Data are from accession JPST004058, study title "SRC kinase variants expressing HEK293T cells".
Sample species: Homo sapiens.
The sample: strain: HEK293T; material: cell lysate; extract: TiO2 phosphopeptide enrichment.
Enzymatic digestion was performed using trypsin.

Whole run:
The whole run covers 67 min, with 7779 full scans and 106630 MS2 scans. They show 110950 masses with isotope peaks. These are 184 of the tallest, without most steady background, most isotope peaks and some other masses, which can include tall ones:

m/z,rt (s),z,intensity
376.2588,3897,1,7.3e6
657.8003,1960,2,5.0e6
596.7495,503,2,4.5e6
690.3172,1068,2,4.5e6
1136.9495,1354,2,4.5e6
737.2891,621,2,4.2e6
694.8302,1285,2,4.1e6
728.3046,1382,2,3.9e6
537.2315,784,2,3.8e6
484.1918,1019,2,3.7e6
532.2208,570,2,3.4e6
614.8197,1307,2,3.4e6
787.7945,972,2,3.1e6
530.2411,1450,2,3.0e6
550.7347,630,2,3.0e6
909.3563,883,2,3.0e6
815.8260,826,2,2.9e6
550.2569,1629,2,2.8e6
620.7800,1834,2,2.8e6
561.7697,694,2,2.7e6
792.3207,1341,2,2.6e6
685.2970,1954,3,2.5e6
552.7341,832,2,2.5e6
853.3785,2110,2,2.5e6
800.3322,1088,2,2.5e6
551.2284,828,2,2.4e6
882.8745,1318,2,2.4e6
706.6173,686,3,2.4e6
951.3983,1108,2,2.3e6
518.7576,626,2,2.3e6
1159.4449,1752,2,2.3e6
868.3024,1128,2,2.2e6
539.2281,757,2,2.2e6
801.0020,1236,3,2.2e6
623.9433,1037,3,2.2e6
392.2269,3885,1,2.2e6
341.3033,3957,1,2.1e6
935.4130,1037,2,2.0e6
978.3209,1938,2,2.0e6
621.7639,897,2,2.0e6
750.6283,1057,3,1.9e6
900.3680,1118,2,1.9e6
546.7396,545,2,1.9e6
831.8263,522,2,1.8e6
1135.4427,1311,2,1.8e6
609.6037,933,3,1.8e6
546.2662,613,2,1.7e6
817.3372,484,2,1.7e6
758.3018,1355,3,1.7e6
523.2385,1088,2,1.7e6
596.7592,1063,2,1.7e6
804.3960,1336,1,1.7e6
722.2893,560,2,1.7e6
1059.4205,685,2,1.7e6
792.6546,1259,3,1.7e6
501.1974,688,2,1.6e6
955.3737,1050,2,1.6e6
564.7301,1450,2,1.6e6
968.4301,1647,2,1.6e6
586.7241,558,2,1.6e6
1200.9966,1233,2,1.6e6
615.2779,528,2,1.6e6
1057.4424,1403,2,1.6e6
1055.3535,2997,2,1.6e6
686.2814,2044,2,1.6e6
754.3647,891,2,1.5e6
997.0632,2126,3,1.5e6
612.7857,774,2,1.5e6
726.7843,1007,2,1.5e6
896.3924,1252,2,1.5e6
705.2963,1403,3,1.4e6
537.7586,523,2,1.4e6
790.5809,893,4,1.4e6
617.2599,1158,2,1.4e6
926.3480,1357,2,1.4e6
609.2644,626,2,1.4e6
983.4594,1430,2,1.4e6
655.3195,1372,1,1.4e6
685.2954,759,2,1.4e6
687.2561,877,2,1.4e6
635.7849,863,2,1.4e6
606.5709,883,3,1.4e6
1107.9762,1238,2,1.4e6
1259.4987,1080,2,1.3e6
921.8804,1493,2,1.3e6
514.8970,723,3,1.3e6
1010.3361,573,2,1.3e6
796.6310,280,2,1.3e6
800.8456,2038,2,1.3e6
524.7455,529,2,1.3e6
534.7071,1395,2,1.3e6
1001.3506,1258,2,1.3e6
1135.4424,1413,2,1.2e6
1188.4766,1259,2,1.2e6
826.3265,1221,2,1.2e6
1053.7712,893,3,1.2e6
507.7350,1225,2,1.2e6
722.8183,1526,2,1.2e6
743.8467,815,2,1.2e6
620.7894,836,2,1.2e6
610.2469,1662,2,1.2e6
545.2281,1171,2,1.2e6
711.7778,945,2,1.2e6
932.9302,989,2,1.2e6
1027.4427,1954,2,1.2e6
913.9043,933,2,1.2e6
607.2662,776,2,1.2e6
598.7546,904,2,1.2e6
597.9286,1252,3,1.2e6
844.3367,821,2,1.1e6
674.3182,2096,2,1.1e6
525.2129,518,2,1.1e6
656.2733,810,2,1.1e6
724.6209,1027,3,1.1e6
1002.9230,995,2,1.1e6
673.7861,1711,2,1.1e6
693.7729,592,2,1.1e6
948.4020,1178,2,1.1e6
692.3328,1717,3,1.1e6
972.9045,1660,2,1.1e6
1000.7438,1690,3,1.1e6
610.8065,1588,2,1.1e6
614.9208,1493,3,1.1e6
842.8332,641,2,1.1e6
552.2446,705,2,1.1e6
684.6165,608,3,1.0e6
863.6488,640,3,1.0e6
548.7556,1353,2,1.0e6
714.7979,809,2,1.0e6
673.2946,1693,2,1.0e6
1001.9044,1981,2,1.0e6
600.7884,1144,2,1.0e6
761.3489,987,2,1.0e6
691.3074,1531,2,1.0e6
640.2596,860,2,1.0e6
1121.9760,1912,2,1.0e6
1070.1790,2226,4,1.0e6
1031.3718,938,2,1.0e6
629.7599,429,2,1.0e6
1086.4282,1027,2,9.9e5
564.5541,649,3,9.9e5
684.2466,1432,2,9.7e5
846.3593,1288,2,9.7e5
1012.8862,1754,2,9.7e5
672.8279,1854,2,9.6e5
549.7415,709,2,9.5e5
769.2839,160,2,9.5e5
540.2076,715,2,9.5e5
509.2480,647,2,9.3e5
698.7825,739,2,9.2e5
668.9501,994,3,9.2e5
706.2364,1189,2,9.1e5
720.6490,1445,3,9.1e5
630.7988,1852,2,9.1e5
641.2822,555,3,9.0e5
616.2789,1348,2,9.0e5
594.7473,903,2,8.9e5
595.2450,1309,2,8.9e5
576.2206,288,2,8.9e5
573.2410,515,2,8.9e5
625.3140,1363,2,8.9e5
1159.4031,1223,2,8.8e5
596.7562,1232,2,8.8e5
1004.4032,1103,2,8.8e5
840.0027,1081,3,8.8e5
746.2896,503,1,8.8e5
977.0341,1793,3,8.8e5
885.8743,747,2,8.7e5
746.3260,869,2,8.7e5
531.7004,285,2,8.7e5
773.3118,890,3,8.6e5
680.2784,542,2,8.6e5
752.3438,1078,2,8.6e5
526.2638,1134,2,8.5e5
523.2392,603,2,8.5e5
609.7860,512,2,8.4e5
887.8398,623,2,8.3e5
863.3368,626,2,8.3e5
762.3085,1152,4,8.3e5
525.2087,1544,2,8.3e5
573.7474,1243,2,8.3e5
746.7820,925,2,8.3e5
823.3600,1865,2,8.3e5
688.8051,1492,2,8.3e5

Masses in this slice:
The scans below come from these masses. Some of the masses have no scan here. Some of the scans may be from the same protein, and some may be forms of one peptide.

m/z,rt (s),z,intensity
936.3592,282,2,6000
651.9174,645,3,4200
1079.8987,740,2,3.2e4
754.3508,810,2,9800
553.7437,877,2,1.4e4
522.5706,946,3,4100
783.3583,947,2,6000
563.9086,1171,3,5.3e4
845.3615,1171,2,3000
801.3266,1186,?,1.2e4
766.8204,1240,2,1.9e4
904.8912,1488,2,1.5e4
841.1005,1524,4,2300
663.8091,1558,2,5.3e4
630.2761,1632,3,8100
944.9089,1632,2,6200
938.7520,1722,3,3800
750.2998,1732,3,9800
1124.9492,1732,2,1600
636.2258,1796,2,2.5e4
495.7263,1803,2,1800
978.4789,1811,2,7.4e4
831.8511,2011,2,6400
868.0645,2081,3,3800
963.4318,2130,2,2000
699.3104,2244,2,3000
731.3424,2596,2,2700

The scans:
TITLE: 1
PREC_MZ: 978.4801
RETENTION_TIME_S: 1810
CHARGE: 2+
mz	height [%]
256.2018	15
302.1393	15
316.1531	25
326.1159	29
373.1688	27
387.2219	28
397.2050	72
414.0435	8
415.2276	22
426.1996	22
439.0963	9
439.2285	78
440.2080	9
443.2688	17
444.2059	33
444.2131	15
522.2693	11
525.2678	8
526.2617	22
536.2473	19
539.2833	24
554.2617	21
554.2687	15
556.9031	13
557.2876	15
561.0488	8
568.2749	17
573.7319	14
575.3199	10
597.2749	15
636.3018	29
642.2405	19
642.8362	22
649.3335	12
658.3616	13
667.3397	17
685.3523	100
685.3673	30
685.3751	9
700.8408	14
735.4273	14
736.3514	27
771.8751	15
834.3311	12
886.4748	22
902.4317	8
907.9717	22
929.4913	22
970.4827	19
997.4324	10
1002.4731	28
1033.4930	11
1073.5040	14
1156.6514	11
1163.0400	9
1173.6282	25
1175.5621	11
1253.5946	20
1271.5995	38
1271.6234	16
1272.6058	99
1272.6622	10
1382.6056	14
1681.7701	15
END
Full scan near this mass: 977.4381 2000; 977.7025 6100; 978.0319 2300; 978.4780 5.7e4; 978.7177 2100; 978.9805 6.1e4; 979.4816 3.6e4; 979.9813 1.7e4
Leading candidate: IDSVAAQPTATS[Phospho]PVVYTR [75%] or IDSVAAQPTAT[Phospho]SPVVYTR [5%]
The doubt is over which residue is modified.
Protein: Nuclear pore complex protein Nup153 (NUP153, P49790)
Fragment annotation, assuming the first: b_7 (685.3523) | y_3 (439.2285) | b_4-H2O (397.2050) | y_11 (1271.5995) | y_11++ (636.3018) | y_8 (1002.4731) | int DSVA (373.1688) | b_3 (316.1531) | y_11-H3PO4 (1173.6282) | b_6-H2O (539.2833) | parent-H3PO4++ (929.4913) | y_11-H2O (1253.5946) | b_7-H2O (667.3397) | b_6 (557.2876) | y_9 (1073.5040)

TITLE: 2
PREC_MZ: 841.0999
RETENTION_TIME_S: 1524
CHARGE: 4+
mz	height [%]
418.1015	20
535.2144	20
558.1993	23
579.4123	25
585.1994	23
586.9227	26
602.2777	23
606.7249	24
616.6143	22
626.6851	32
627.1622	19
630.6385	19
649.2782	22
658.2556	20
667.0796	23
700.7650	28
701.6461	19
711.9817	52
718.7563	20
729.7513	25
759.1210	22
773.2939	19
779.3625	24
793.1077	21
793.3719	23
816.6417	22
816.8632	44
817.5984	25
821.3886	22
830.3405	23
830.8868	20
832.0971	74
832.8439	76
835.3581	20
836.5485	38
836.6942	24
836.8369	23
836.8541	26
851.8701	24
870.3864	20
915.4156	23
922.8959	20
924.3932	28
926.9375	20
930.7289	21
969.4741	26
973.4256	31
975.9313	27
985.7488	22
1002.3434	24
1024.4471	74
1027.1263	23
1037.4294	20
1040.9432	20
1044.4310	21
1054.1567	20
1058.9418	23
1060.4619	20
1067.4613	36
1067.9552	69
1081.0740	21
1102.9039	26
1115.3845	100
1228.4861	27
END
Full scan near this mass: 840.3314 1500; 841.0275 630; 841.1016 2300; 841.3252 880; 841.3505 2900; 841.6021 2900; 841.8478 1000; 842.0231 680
Leading candidate: no confident match

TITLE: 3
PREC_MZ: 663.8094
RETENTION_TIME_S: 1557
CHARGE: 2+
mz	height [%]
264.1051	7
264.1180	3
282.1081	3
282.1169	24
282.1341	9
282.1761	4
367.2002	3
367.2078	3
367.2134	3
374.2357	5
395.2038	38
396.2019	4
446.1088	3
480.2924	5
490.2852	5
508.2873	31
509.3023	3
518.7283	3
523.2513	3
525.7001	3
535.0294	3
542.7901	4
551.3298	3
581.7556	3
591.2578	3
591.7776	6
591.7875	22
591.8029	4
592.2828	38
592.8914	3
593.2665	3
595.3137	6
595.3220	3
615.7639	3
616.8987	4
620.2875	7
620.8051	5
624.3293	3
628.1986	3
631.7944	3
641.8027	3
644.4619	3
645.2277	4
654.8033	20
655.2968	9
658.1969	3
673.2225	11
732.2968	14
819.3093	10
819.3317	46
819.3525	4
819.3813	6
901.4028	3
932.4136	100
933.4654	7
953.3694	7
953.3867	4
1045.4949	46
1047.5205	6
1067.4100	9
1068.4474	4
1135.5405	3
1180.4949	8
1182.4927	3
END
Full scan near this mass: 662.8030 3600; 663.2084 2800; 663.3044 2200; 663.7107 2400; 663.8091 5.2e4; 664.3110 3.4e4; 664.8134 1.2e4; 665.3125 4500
Leading candidate: SGHILSY[Phospho]DNIK [99%]
Protein: Nuclear receptor corepressor 1 (NCOR1, O75376)
Fragment annotation: y_7 (932.4136) | y_8 (1045.4949) | y_6 (819.3317) | b_4 (395.2038) | b_5 (508.2873) | b_3 (282.1169) | parent-H2O++ (654.8033) | y_5 (732.2968) | parent-NH3++ (655.2968) | b_9 (1067.4100) | b_10 (1180.4949) | b_3-H2O (264.1051) | b_8 (953.3694) | y_10++ (620.2875) | y_9++ (591.7776) | a_5 (480.2924) | y_3 (374.2357) | b_5-H2O (490.2852) | a_4 (367.2078) | b_6 (595.3220) | y_8++ (523.2513) | b_10-H2O++ (581.7556) | b_9-NH3++ (525.7001)

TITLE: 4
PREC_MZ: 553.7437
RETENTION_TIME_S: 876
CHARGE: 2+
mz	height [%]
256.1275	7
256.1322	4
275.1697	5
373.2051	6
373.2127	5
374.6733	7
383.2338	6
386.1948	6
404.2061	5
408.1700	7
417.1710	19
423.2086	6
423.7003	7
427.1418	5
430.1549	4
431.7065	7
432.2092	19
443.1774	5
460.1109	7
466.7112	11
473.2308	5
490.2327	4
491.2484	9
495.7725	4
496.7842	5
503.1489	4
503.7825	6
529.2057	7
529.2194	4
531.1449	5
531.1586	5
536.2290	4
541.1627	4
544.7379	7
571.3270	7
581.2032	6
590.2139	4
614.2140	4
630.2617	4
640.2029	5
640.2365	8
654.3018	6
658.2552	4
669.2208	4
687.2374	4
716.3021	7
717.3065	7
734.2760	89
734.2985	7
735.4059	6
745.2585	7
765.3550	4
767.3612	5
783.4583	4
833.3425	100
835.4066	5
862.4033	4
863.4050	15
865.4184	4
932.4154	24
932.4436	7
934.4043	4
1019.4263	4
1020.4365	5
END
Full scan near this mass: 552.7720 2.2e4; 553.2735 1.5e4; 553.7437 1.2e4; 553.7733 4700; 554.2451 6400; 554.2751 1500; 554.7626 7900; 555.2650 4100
Leading candidate: SSVVY[Phospho]SEAGK [99%]
Protein: Nuclear receptor corepressor 1 (NCOR1, O75376)
Fragment annotation: y_7 (833.3425) | y_6 (734.2760) | y_8 (932.4154) | y_7++ (417.1710) | y_8++ (466.7112) | y_5 (491.2484) | y_7-H2O++ (408.1700) | parent-H2O++ (544.7379) | int SVVY[Phospho] (529.2057) | int Y[Phospho]SE (460.1109) | b_3-H2O (256.1275) | b_4 (373.2051) | int Y[Phospho]SEA (531.1449) | y_5-H2O (473.2308) | y_3 (275.1697) | y_4 (404.2061) | y_9 (1019.4263)

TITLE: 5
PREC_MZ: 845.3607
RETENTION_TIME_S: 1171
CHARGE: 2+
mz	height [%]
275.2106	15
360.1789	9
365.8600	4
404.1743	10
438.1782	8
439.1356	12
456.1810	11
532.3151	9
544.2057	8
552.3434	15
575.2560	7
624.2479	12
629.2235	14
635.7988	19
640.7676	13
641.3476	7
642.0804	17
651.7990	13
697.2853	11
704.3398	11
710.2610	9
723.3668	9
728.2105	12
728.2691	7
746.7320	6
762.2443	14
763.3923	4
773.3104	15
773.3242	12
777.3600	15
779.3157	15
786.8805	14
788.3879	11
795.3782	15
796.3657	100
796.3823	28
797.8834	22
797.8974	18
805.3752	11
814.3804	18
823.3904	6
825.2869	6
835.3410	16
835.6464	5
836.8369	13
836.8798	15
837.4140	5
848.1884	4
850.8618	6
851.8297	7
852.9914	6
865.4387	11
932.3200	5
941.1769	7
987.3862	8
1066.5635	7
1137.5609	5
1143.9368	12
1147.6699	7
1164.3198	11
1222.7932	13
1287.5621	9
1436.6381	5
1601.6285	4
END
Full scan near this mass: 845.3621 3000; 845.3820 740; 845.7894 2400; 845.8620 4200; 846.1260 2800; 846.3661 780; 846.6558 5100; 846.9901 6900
Leading candidate: RDS[Phospho]DGVDGFEAEGKK [90%]
Protein: Zinc finger RNA-binding protein (ZFR, Q96KR1)
Fragment annotation: parent-H3PO4++ (796.3823) | y_2 (275.2106) | b_3 (439.1356) | y_8 (865.4387) | b_4-H3PO4 (456.1810) | y_5 (532.3151) | b_6 (710.2610) | b_7 (825.2869)

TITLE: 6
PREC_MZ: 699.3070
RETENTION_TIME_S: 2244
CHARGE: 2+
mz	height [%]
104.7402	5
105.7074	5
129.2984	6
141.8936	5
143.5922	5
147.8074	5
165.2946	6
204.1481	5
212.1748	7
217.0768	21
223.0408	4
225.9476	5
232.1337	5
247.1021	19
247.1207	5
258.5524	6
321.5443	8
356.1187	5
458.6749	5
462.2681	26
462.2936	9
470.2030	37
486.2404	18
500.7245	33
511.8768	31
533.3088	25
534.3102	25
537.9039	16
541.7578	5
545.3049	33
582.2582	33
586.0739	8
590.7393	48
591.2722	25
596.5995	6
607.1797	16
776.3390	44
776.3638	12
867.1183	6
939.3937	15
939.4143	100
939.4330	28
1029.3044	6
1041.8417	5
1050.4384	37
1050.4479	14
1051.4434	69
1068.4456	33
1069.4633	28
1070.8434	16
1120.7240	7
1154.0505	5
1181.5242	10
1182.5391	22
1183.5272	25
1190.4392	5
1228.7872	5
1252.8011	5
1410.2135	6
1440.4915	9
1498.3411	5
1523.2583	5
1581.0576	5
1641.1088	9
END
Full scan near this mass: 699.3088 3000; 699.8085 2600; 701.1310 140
Leading candidate: SEIEYY[Phospho]AMLAK [99%]
Protein: Large ribosomal subunit protein eL30 (RPL30, P62888)
Fragment annotation: y_7 (939.4143) | y_6 (776.3390) | y_7++ (470.2030) | y_8-H2O (1050.4384) | y_9-H2O++ (582.2582) | y_8 (1068.4456) | y_4 (462.2681) | y_9++ (591.2722) | y_5 (533.3088) | int EYY[Phospho]A (607.1797) | y_9 (1181.5242)

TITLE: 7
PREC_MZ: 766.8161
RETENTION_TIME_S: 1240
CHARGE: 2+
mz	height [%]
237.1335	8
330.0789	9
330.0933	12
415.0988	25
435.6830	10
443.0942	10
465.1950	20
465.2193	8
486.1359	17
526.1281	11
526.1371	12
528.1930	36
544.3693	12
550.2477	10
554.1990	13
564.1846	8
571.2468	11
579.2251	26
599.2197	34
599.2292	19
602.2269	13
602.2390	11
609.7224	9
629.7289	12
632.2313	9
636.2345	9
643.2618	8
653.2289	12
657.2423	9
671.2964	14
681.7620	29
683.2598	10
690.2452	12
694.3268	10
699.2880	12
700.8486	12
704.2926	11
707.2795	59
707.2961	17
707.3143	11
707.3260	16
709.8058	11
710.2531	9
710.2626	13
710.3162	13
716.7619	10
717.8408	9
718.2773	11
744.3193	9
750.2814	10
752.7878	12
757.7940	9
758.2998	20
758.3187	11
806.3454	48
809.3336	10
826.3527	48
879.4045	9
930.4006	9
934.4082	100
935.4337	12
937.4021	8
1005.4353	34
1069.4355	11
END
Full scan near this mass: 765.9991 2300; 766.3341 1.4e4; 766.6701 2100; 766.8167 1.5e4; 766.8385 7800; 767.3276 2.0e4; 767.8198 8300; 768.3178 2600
Leading candidate: LGNY[Phospho]AGAVQDC[Carbamidomethyl]ER [99%]
Protein: Small glutamine-rich tetratricopeptide repeat-containing protein alpha (SGTA, O43765)
Fragment annotation: y_8 (934.4082) | y_5 (707.2795) | b_8 (826.3527) | y_6 (806.3454) | b_4 (528.1930) | b_5 (599.2197) | y_9 (1005.4353) | y_11++ (681.7620) | y_4 (579.2251) | int GNY[Phospho] (415.0988) | parent-NH3++ (758.2998) | int GNY[Phospho]A (486.1359) | y_12++ (710.2626) | y_5-NH3 (690.2452) | b_10 (1069.4355) | b_8-NH3 (809.3336) | b_7-NH3 (710.2531)

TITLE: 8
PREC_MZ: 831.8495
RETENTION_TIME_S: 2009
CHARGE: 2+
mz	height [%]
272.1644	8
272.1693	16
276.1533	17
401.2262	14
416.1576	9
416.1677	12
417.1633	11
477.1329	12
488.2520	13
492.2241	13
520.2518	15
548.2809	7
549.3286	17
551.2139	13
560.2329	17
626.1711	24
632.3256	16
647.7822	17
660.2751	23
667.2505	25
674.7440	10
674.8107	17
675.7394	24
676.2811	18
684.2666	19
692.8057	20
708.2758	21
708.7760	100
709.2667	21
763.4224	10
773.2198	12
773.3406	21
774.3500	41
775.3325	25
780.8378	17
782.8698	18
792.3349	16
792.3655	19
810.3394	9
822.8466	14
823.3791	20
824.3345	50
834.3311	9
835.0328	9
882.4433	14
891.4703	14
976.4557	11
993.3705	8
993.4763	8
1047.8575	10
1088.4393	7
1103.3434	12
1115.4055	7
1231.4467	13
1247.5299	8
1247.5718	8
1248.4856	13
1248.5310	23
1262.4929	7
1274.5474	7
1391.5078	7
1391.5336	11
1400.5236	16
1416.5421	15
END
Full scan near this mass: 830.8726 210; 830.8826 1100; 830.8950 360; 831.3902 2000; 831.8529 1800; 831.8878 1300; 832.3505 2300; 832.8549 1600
Leading candidate: DYHNY[Phospho]QTLFEPR [95%]
Protein: FMR1-interacting protein NUFIP1 (NUFIP1, Q9UHK0)
Fragment annotation: y_11++ (774.3500) | y_10++ (692.8057) | parent-H3PO4++ (782.8698) | y_2 (272.1693) | parent-H2O++ (822.8466) | b_5 (773.2198) | b_10 (1391.5336) | b_3 (416.1576) | y_9 (1247.5299) | y_4 (548.2809) | b_9 (1262.4929) | b_8 (1115.4055)

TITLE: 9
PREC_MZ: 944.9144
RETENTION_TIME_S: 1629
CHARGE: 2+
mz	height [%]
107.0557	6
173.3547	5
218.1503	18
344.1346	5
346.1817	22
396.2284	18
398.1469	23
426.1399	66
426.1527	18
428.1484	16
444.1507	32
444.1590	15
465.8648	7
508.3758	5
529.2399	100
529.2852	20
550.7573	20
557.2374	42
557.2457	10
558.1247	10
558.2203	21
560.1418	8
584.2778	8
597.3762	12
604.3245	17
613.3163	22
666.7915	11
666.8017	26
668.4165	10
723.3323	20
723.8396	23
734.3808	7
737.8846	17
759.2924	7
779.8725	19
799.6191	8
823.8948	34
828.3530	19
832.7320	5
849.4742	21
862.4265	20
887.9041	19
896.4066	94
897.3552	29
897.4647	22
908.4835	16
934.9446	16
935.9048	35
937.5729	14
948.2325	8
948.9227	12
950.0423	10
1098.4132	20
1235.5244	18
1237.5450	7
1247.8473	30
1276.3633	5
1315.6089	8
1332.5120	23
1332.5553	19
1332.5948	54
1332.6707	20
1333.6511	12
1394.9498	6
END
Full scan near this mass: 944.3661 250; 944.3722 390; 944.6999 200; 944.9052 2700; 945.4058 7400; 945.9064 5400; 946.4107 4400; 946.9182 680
Leading candidate: Y[Phospho]SLIPDEEEEKEEAK [98%]
Protein: Zinc finger CCHC domain-containing protein 17 (ZCCHC17, Q9NP64)
Fragment annotation: a_4 (529.2399) | b_3-H2O (426.1399) | y_11 (1332.5948) | b_4 (557.2374) | parent-H2O++ (935.9048) | b_3 (444.1507) | y_12++ iso1 (723.8396) | y_12++ (723.3323) | y_7 (862.4265) | y_13++ (779.8725) | y_10 (1235.5244) | y_2 (218.1503) | y_5 (604.3245) | y_11++ (666.7915)

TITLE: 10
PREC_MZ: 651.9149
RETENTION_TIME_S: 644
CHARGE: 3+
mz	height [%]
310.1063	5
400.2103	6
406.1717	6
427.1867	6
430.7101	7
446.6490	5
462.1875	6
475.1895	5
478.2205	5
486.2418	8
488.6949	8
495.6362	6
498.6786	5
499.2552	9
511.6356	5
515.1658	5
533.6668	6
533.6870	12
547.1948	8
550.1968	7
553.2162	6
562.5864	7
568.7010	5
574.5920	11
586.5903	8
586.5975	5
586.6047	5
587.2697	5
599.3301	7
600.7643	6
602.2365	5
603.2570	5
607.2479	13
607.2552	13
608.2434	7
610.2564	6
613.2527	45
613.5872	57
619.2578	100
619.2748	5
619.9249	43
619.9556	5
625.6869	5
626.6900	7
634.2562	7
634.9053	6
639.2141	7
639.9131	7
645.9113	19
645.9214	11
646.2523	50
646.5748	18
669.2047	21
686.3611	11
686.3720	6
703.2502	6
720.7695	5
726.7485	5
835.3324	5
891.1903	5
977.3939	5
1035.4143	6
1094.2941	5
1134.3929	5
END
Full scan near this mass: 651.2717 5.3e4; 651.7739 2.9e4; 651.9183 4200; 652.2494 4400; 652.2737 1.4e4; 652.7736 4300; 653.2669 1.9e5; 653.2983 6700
Leading candidate: ERGS[Phospho]QSS[Phospho]DSSSSLSSHR [15%] or ERGSQS[Phospho]S[Phospho]DSSSSLSSHR [15%] or ERGS[Phospho]QS[Phospho]SDSSSSLSSHR [10%] or ERGS[Phospho]QSSDS[Phospho]SSSLSSHR [10%]
The doubt is over which residue is modified.
Protein: Nuclear receptor corepressor 1 (NCOR1, O75376), if the peptide is right
Fragment annotation, assuming the first: parent-H3PO4+++ (619.2578) | parent-NH3+++ (646.2523) | b_12-H2O++ (669.2047) | parent-H2O+++ (645.9113) | y_6 (686.3611) | y_4 (486.2418) | y_8++ (430.7101) | y_5 (599.3301) | b_8-NH3++ (495.6362) | b_11-H2O++ (625.6869) | b_9-H3PO4++ (498.6786)

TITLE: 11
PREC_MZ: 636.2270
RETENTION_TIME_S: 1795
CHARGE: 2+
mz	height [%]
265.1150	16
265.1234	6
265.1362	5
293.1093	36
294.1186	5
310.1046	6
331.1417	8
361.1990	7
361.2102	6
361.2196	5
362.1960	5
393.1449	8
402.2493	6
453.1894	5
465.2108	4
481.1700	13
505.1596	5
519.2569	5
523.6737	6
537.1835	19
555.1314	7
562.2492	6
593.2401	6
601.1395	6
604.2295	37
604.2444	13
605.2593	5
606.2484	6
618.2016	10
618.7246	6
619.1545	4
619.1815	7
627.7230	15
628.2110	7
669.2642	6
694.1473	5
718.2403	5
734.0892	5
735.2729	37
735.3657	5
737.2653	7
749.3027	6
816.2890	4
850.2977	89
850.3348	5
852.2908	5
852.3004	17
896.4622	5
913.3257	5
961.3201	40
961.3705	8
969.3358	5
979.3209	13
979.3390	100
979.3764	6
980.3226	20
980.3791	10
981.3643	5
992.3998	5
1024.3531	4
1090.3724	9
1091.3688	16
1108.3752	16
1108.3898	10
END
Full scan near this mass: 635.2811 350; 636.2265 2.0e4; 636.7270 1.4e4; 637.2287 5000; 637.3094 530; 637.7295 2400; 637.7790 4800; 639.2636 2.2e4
Leading candidate: YEEDMY[Phospho]WR [99%]
Protein: Zinc finger RNA-binding protein (ZFR, Q96KR1)
Fragment annotation: y_6 (979.3390) | y_5 (850.2977) | y_6-H2O (961.3201) | y_3 (604.2295) | y_4 (735.2729) | b_4 (537.1835) | y_7 (1108.3752) | y_6-H2O++ (481.1700) | y_7-H2O (1090.3724) | y_2 (361.1990) | y_4-NH3 (718.2403) | int EEDM (505.1596)

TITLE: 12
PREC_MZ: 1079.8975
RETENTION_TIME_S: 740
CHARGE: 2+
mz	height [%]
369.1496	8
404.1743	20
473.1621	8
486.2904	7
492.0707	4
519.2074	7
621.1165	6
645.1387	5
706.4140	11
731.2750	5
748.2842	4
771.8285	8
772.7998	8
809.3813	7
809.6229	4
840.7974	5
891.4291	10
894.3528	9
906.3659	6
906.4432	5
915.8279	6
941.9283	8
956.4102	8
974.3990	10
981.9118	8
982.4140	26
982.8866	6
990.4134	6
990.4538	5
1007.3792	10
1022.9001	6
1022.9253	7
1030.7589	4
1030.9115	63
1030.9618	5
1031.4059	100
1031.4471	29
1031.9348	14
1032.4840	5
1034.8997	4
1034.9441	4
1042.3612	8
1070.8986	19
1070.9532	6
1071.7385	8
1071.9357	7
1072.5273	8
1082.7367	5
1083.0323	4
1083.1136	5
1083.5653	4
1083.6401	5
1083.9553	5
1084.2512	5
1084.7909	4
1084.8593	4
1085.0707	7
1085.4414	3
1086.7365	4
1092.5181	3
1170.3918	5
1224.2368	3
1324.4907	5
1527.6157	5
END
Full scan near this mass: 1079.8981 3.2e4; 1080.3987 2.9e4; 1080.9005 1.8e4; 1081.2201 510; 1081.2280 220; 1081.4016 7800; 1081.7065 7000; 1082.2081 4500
Leading candidate: S[Phospho]QIRSRT[Phospho]PS[Phospho]ASNDDQQE [20%] or S[Phospho]QIRS[Phospho]RTPS[Phospho]ASNDDQQE [15%] or SQIRS[Phospho]RT[Phospho]PS[Phospho]ASNDDQQE [10%] or S[Phospho]QIRSRT[Phospho]PSAS[Phospho]NDDQQE [10%]
The doubt is over which residue is modified.
Protein: Small glutamine-rich tetratricopeptide repeat-containing protein alpha (SGTA, O43765), if the peptide is right
Fragment annotation, assuming the first: parent-H3PO4++ iso1 (1031.4059) | parent-H3PO4++ (1030.9115) | y_3 (404.1743) | parent-H2O++ (1070.8986) | b_7-H3PO4 (891.4291) | int NDDQ (473.1621) | y_4 (519.2074) | b_10 (1324.4907) | y_10 (1170.3918) | y_6 (748.2842)

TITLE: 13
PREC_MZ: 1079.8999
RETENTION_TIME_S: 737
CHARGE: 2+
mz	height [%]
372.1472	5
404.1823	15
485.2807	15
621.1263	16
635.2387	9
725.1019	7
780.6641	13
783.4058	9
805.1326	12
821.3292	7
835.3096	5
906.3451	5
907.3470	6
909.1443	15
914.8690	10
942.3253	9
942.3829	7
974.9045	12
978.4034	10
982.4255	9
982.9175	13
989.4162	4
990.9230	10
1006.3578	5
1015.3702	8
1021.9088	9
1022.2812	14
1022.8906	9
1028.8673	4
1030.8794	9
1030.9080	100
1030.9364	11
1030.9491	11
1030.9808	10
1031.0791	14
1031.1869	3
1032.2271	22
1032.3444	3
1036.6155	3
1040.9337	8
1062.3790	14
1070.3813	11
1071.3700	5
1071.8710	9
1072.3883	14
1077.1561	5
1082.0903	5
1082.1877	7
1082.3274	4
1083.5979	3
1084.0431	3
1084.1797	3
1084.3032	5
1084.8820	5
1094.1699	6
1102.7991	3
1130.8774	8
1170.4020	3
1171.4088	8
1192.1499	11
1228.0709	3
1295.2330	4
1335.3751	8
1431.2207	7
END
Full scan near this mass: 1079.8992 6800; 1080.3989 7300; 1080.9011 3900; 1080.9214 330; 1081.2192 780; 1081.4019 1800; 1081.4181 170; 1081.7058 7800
Leading candidate: S[Phospho]QIRSRT[Phospho]PS[Phospho]ASNDDQQE [15%] or S[Phospho]QIRS[Phospho]RTPS[Phospho]ASNDDQQE [15%] or SQIRS[Phospho]RT[Phospho]PS[Phospho]ASNDDQQE [15%] or S[Phospho]QIRS[Phospho]RT[Phospho]PSASNDDQQE [5%]
The doubt is over which residue is modified.
Protein: Small glutamine-rich tetratricopeptide repeat-containing protein alpha (SGTA, O43765), if the peptide is right
Fragment annotation, assuming the first: parent-H3PO4++ (1030.9080) | y_3 (404.1823) | b_15++ (942.3253) | parent-NH3++ iso1 (1071.8710) | y_7 (835.3096) | y_8 (906.3451) | b_16++ (1006.3578) | parent-NH3++ (1071.3700) | b_7 (989.4162) | y_10 (1170.4020)

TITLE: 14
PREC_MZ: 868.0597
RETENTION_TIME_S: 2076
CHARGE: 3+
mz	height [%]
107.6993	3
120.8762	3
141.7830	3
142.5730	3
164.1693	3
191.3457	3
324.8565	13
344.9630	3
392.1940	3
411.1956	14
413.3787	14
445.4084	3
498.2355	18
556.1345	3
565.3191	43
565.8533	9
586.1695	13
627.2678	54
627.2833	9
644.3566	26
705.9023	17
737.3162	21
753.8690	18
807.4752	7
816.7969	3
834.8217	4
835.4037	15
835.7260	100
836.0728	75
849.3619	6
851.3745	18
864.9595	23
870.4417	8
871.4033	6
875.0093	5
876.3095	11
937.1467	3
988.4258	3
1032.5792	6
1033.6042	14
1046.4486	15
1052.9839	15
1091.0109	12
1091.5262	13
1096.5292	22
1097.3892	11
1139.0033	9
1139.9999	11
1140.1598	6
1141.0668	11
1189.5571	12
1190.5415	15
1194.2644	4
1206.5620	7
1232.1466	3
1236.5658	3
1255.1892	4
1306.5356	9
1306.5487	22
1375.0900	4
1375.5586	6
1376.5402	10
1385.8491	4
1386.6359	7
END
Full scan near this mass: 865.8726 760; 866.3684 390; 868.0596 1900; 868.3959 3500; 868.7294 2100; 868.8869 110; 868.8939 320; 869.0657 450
Leading candidate: SHVSSEPY[Phospho]EPIS[Phospho]PPQVPVVHEK [90%]
Protein: Nuclear receptor corepressor 1 (NCOR1, O75376)
Fragment annotation: b_6 (627.2678) | y_10++ (565.3191) | b_5 (498.2355) | parent-H3PO4+++ (835.4037) | y_17++ (1052.9839) | b_4 (411.1956) | y_20++ (1189.5571) | y_19-H3PO4++ (1091.0109) | y_19++ (1139.9999) | b_11 (1306.5356) | y_7 (807.4752) | b_15-H3PO4++ (849.3619) | y_9 (1032.5792) | b_12-H3PO4 (1375.5586)

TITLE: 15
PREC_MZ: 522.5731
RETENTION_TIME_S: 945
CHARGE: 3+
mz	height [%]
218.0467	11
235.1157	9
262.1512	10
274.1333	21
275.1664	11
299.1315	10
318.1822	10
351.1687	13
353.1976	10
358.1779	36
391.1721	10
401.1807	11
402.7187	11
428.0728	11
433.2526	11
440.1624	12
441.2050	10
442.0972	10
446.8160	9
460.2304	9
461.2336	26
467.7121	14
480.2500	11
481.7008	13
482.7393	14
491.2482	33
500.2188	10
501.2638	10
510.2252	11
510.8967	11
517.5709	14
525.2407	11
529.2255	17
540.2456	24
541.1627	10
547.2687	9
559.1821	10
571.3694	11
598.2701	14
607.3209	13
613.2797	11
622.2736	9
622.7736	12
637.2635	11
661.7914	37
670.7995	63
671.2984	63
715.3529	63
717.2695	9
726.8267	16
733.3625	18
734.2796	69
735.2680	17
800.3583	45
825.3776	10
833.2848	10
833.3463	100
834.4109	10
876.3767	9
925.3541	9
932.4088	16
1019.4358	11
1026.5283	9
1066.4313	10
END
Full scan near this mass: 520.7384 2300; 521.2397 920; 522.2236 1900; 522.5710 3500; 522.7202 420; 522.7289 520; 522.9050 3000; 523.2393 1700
Against scan 4, this peptide measures about 459.22 Da heavier. Recurring here: that scan's y_3, y_5, y_6, y_7, y_8 and y_9.
Leading candidate: PQPHSSVVY[Phospho]SEAGK [99%]
Protein: Nuclear receptor corepressor 1 (NCOR1, O75376)
Fragment annotation: y_7 (833.3463) | y_6 (734.2796) | y_12++ iso1 (671.2984) | b_7-H2O (715.3529) | y_12++ (670.7995) | y_12-H2O++ (661.7914) | b_7-H2O++ (358.1779) | y_5 (491.2482) | b_5++ (274.1333) | b_7 (733.3625) | b_9-H2O++ (529.2255) | y_8 (932.4088) | int PHSSVV (607.3209) | y_11++ iso1 (622.7736) | y_3 (275.1664) | y_9 (1019.4358) | y_9++ (510.2252) | b_11-H2O++ (637.2635) | int VY[Phospho]SE (559.1821) | y_11++ (622.2736) | b_5 (547.2687) | b_4 (460.2304)

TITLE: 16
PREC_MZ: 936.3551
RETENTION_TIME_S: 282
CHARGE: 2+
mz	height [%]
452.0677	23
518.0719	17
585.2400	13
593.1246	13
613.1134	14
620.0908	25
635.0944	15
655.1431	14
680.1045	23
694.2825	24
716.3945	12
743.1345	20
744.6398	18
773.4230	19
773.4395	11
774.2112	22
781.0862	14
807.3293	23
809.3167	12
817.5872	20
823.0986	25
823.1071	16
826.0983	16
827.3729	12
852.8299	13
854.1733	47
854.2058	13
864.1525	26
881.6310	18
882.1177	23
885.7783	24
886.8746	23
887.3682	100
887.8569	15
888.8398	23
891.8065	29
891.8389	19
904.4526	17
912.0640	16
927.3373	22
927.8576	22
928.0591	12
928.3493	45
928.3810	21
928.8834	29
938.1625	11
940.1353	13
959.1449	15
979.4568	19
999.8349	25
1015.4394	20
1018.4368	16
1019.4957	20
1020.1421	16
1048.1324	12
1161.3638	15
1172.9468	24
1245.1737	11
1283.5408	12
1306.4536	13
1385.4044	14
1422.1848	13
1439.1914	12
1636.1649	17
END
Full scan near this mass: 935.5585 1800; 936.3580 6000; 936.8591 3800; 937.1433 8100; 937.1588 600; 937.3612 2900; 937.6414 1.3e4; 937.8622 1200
Leading candidate: DDNEDNS[Phospho]NDGTQPSKR [85%]
Protein: PHD finger protein 10 (PHF10, Q8WUB8)
Fragment annotation: parent-H3PO4++ (887.3682) | parent-NH3++ (927.8576) | parent-H2O++ (927.3373) | y_7 (773.4230) | b_12 (1385.4044) | y_10++ (585.2400) | y_6 (716.3945) | y_11 (1283.5408)

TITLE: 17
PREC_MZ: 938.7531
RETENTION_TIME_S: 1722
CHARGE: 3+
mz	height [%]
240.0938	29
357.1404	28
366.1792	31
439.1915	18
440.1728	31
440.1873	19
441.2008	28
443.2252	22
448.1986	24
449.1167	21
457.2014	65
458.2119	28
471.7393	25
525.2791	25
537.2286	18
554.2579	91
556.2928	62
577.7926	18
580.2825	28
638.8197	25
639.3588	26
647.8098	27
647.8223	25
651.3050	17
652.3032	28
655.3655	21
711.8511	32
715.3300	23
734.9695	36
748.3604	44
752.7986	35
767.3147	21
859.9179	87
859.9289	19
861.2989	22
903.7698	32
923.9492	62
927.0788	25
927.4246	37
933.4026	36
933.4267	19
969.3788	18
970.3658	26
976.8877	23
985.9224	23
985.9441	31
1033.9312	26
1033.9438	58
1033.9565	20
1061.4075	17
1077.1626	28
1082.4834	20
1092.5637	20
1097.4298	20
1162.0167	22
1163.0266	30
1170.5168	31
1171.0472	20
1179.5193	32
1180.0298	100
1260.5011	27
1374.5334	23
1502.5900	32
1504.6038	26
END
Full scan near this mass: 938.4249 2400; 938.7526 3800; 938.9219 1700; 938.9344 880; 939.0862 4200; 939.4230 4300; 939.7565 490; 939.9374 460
Leading candidate: QQEAPPPPPPATTQNYQDSY[Phospho]SYVR [45%] or QQEAPPPPPPATTQNYQDSYSY[Phospho]VR [45%]
The doubt is over which residue is modified.
Protein: Zinc finger RNA-binding protein (ZFR, Q96KR1)
Fragment annotation, assuming the first: b_5 (554.2579) | b_4 (457.2014) | y_17++ (1033.9438) | b_7 (748.3604) | y_20++ (1179.5193) | y_11 (1502.5900) | y_20-H2O++ (1170.5168) | b_4-NH3 (440.1728) | b_2-NH3 (240.0938) | y_9 (1260.5011) | y_16-NH3++ (976.8877) | y_10 (1374.5334) | y_5 (767.3147) | y_18++ (1082.4834) | b_11-H2O (1092.5637) | y_8 (1097.4298) | b_4-H2O (439.1915) | y_7 (969.3788) | b_5-NH3 (537.2286) | b_6 (651.3050)

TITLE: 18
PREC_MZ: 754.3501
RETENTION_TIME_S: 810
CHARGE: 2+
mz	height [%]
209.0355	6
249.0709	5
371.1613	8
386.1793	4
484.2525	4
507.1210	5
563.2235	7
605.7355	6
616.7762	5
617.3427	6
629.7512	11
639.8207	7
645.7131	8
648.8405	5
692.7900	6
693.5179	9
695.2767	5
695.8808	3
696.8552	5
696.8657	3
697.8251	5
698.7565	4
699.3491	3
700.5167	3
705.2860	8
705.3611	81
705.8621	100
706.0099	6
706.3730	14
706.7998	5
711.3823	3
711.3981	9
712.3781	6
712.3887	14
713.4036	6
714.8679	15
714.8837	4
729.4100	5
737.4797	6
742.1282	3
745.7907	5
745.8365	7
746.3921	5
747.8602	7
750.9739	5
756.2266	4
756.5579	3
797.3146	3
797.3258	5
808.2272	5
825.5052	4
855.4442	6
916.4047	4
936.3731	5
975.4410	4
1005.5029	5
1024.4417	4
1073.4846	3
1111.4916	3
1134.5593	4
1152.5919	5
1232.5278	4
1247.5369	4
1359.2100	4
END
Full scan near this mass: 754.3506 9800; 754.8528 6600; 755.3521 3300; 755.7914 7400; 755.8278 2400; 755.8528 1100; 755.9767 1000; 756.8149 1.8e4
Leading candidate: NQQIARPS[Phospho]QEEK [99%]
Protein: Nuclear receptor corepressor 1 (NCOR1, O75376)
Fragment annotation: parent-H3PO4++ iso1 (705.8621) | parent-H3PO4++ (705.3611) | b_3 (371.1613) | parent-NH3++ (745.8365) | y_7-H3PO4 (855.4442) | b_10++ (616.7762) | y_7-NH3 (936.3731) | b_9-H3PO4 (1005.5029) | b_10-H3PO4 (1134.5593) | y_8 (1024.4417) | b_4 (484.2525) | b_8 (975.4410) | b_10 (1232.5278) | y_6 (797.3146) | b_6 (711.3823)

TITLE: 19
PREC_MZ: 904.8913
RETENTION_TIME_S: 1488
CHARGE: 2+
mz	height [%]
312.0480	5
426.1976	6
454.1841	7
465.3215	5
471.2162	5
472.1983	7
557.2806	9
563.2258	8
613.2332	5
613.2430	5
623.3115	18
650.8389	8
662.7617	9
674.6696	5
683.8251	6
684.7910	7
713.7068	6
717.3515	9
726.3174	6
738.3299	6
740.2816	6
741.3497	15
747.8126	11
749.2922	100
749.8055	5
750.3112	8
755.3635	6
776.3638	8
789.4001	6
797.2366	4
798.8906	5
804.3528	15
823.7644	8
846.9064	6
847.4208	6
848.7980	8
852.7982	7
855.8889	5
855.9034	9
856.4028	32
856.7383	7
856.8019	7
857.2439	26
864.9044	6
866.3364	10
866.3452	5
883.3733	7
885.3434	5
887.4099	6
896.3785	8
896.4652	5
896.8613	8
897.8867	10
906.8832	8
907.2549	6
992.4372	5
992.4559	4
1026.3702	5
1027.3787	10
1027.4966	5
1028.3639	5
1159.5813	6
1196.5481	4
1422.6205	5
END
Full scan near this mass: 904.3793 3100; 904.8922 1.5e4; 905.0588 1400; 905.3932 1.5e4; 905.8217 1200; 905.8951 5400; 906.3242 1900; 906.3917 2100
Leading candidate: NSLPAS[Phospho]PAHQLSSS[Phospho]PR [65%] or NSLPAS[Phospho]PAHQLSS[Phospho]SPR [15%] or NSLPAS[Phospho]PAHQLS[Phospho]SSPR [10%]
The doubt is over which residue is modified.
Protein: Histone-lysine N-methyltransferase, H3 lysine-79 specific (DOT1L, Q8TEK3)
Fragment annotation, assuming the first: y_14++ (804.3528) | y_13++ (747.8126) | parent-H3PO4++ (855.9034) | parent-NH3++ (896.3785) | y_14-H3PO4++ (755.3635) | y_6 (726.3174) | y_5 (613.2332) | b_11 (1196.5481)

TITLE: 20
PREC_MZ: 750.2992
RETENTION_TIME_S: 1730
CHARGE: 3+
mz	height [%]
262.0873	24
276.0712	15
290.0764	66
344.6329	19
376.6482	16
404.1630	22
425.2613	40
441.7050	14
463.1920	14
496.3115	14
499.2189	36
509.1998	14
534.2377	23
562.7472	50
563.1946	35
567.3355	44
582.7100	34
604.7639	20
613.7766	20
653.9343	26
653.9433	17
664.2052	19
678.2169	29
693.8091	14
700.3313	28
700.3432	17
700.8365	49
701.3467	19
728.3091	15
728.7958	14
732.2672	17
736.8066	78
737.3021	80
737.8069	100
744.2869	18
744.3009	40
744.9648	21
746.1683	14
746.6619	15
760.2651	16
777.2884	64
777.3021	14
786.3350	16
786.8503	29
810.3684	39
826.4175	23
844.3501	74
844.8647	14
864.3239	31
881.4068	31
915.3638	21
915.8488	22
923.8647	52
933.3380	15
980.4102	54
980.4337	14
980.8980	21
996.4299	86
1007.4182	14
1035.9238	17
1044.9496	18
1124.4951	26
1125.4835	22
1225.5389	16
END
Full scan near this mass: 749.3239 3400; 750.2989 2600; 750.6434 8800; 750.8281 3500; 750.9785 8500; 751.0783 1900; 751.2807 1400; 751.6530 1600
Leading candidate: C[Carbamidomethyl]ELC[Carbamidomethyl]DVSC[Carbamidomethyl]TGADAY[Phospho]AAHIR [99%]
Protein: Zinc finger RNA-binding protein (ZFR, Q96KR1)
Fragment annotation: y_13++ iso2 (737.8069) | y_8 (996.4299) | y_13++ iso1 (737.3021) | y_13++ (736.8066) | b_2 (290.0764) | b_6 (777.2884) | y_17++ (980.4102) | y_16++ (923.8647) | y_10++ (562.7472) | y_5 (567.3355) | y_3 (425.2613) | parent-H2O+++ (744.3009) | y_6 (810.3684) | b_4 (563.1946) | b_7 (864.3239) | y_7 (881.4068) | b_5 (678.2169) | y_10 (1124.4951) | a_2 (262.0873) | y_9++ (534.2377) | y_16-NH3++ (915.3638) | y_11-NH3++ (604.7639) | y_18-H2O++ (1035.9238) | y_17+++ (653.9433) | y_11 (1225.5389) | y_14++ (786.3350)

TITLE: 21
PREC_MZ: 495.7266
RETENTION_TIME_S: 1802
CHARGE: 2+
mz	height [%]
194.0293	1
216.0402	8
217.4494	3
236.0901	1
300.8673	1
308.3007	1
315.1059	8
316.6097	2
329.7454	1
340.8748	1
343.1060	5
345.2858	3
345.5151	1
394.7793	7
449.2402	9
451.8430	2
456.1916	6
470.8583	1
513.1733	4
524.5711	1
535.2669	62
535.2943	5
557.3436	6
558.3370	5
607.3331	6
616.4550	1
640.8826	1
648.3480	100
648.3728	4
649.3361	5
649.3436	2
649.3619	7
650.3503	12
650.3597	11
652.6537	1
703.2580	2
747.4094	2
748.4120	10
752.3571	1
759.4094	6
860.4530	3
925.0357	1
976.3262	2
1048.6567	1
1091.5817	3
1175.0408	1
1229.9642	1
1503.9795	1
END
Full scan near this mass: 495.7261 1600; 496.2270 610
Leading candidate: Y[Phospho]VLSC[Carbamidomethyl]LR [90%]
Protein: Bromodomain-containing protein 2 (BRD2, P25440)
Fragment annotation: y_5 (648.3480) | y_4 (535.2669) | a_2 (315.1059) | a_1 (216.0402) | b_3 (456.1916) | b_2 (343.1060) | y_6 (747.4094) | b_5 (703.2580)

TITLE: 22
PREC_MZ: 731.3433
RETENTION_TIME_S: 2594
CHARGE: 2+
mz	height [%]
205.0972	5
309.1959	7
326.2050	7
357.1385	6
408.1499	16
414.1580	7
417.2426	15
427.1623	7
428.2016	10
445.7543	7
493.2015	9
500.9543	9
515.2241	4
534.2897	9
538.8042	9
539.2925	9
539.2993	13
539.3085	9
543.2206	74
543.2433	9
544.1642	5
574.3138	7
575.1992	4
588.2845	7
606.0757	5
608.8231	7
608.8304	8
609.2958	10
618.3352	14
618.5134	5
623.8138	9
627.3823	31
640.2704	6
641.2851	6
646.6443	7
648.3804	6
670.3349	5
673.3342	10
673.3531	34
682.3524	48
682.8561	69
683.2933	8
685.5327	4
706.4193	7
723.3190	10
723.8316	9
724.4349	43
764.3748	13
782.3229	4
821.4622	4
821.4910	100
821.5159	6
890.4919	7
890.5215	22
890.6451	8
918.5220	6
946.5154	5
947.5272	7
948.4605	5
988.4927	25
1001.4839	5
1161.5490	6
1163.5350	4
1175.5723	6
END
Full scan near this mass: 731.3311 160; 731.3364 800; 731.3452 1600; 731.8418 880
Leading candidate: ESAWS[Phospho]PPPIEIR [99%]
Protein: Protein ELYS (AHCTF1, Q8WYP5)
Fragment annotation: y_7 (821.4910) | b_5-H3PO4 (543.2206) | parent-H3PO4++ iso1 (682.8561) | parent-H3PO4++ (682.3524) | y_6 (724.4349) | y_5 (627.3823) | y_8 (988.4927) | y_8-H3PO4 (890.5215) | y_3 (417.2426) | y_9-H3PO4++ iso1 (539.3085) | int PPPIE (534.2897) | y_9-H3PO4++ (538.8042) | y_10-H3PO4++ (574.3138) | y_6-H2O (706.4193) | y_8-H3PO4++ (445.7543) | b_6-H3PO4 (640.2704)

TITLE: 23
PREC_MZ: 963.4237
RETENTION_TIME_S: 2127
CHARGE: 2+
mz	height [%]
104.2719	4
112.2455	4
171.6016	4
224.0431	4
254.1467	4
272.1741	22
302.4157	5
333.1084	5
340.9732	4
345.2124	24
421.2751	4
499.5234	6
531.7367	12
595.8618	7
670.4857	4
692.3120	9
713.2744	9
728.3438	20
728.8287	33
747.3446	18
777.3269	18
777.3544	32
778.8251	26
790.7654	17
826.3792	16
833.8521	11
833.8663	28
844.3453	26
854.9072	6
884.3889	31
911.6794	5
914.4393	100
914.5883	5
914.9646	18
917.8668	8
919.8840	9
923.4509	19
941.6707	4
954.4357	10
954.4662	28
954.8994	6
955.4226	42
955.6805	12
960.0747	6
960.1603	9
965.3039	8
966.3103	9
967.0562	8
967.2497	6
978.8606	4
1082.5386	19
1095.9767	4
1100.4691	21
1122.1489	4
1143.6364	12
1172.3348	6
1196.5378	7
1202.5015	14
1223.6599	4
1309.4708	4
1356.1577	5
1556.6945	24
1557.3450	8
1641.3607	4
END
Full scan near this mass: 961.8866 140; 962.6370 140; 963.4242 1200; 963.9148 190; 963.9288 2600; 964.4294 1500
Leading candidate: SATLPY[Phospho]IKQEEFS[Phospho]PR [80%]
Protein: Nuclear receptor corepressor 1 (NCOR1, O75376), if the peptide is right
Fragment annotation: parent-H3PO4++ (914.4393) | y_13++ (884.3889) | b_8 (954.4662) | y_12++ (833.8663) | b_13-H3PO4 (1556.6945) | y_2 (272.1741) | y_8 (1100.4691) | y_11-H3PO4++ (728.3438) | b_9 (1082.5386) | y_11++ (777.3269) | b_7 (826.3792) | parent-H2O++ (954.4357) | y_9-NH3 (1196.5378) | parent-NH3++ (954.8994)

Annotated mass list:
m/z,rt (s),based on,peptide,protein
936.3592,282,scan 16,DDNEDNS[Phospho]NDGTQPSKR,PHF10
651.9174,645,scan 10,ERGS[Phospho]QSS[Phospho]DSSSSLSSHR (only a guess),"NCOR1, if the peptide is right"
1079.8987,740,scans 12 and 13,S[Phospho]QIRSRT[Phospho]PS[Phospho]ASNDDQQE (only a guess),"SGTA, if the peptide is right"
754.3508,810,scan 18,NQQIARPS[Phospho]QEEK,NCOR1
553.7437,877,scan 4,SSVVY[Phospho]SEAGK,NCOR1
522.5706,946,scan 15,PQPHSSVVY[Phospho]SEAGK,NCOR1
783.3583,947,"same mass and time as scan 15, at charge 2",PQPHSSVVY[Phospho]SEAGK,NCOR1
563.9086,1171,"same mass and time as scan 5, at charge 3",RDS[Phospho]DGVDGFEAEGKK,ZFR
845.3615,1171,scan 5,RDS[Phospho]DGVDGFEAEGKK,ZFR
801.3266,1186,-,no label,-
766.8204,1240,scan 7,LGNY[Phospho]AGAVQDC[Carbamidomethyl]ER,SGTA
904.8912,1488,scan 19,NSLPAS[Phospho]PAHQLSSS[Phospho]PR (site uncertain),DOT1L
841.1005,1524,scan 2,no label,-
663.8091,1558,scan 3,SGHILSY[Phospho]DNIK,NCOR1
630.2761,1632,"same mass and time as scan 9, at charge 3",Y[Phospho]SLIPDEEEEKEEAK,ZCCHC17
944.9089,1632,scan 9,Y[Phospho]SLIPDEEEEKEEAK,ZCCHC17
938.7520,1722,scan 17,QQEAPPPPPPATTQNYQDSY[Phospho]SYVR (site uncertain),ZFR
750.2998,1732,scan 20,C[Carbamidomethyl]ELC[Carbamidomethyl]DVSC[Carbamidomethyl]TGADAY[Phospho]AAHIR,ZFR
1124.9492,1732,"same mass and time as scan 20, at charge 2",C[Carbamidomethyl]ELC[Carbamidomethyl]DVSC[Carbamidomethyl]TGADAY[Phospho]AAHIR,ZFR
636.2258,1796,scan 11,YEEDMY[Phospho]WR,ZFR
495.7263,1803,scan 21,Y[Phospho]VLSC[Carbamidomethyl]LR,BRD2
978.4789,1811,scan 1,IDSVAAQPTATS[Phospho]PVVYTR (site uncertain),NUP153
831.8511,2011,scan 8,DYHNY[Phospho]QTLFEPR,NUFIP1
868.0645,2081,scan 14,SHVSSEPY[Phospho]EPIS[Phospho]PPQVPVVHEK,NCOR1
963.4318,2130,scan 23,SATLPY[Phospho]IKQEEFS[Phospho]PR (uncertain),"NCOR1, if the peptide is right"
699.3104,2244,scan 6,SEIEYY[Phospho]AMLAK,RPL30
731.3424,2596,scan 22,ESAWS[Phospho]PPPIEIR,AHCTF1

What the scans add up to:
- Scans 3, 4, 14, 15 and 18: 5 peptides of Nuclear receptor corepressor 1 (NCOR1, O75376). These scans cover residues 502-513, 1216-1226, 1892-1905 and 2140-2161 of its 2440 residues. Scans 10 and 23 may belong here too.
- Scans 5, 11, 17 and 20: 4 peptides of Zinc finger RNA-binding protein (ZFR, Q96KR1). These scans cover residues 124-147, 384-402, 662-669 and 1052-1066 of its 1074 residues.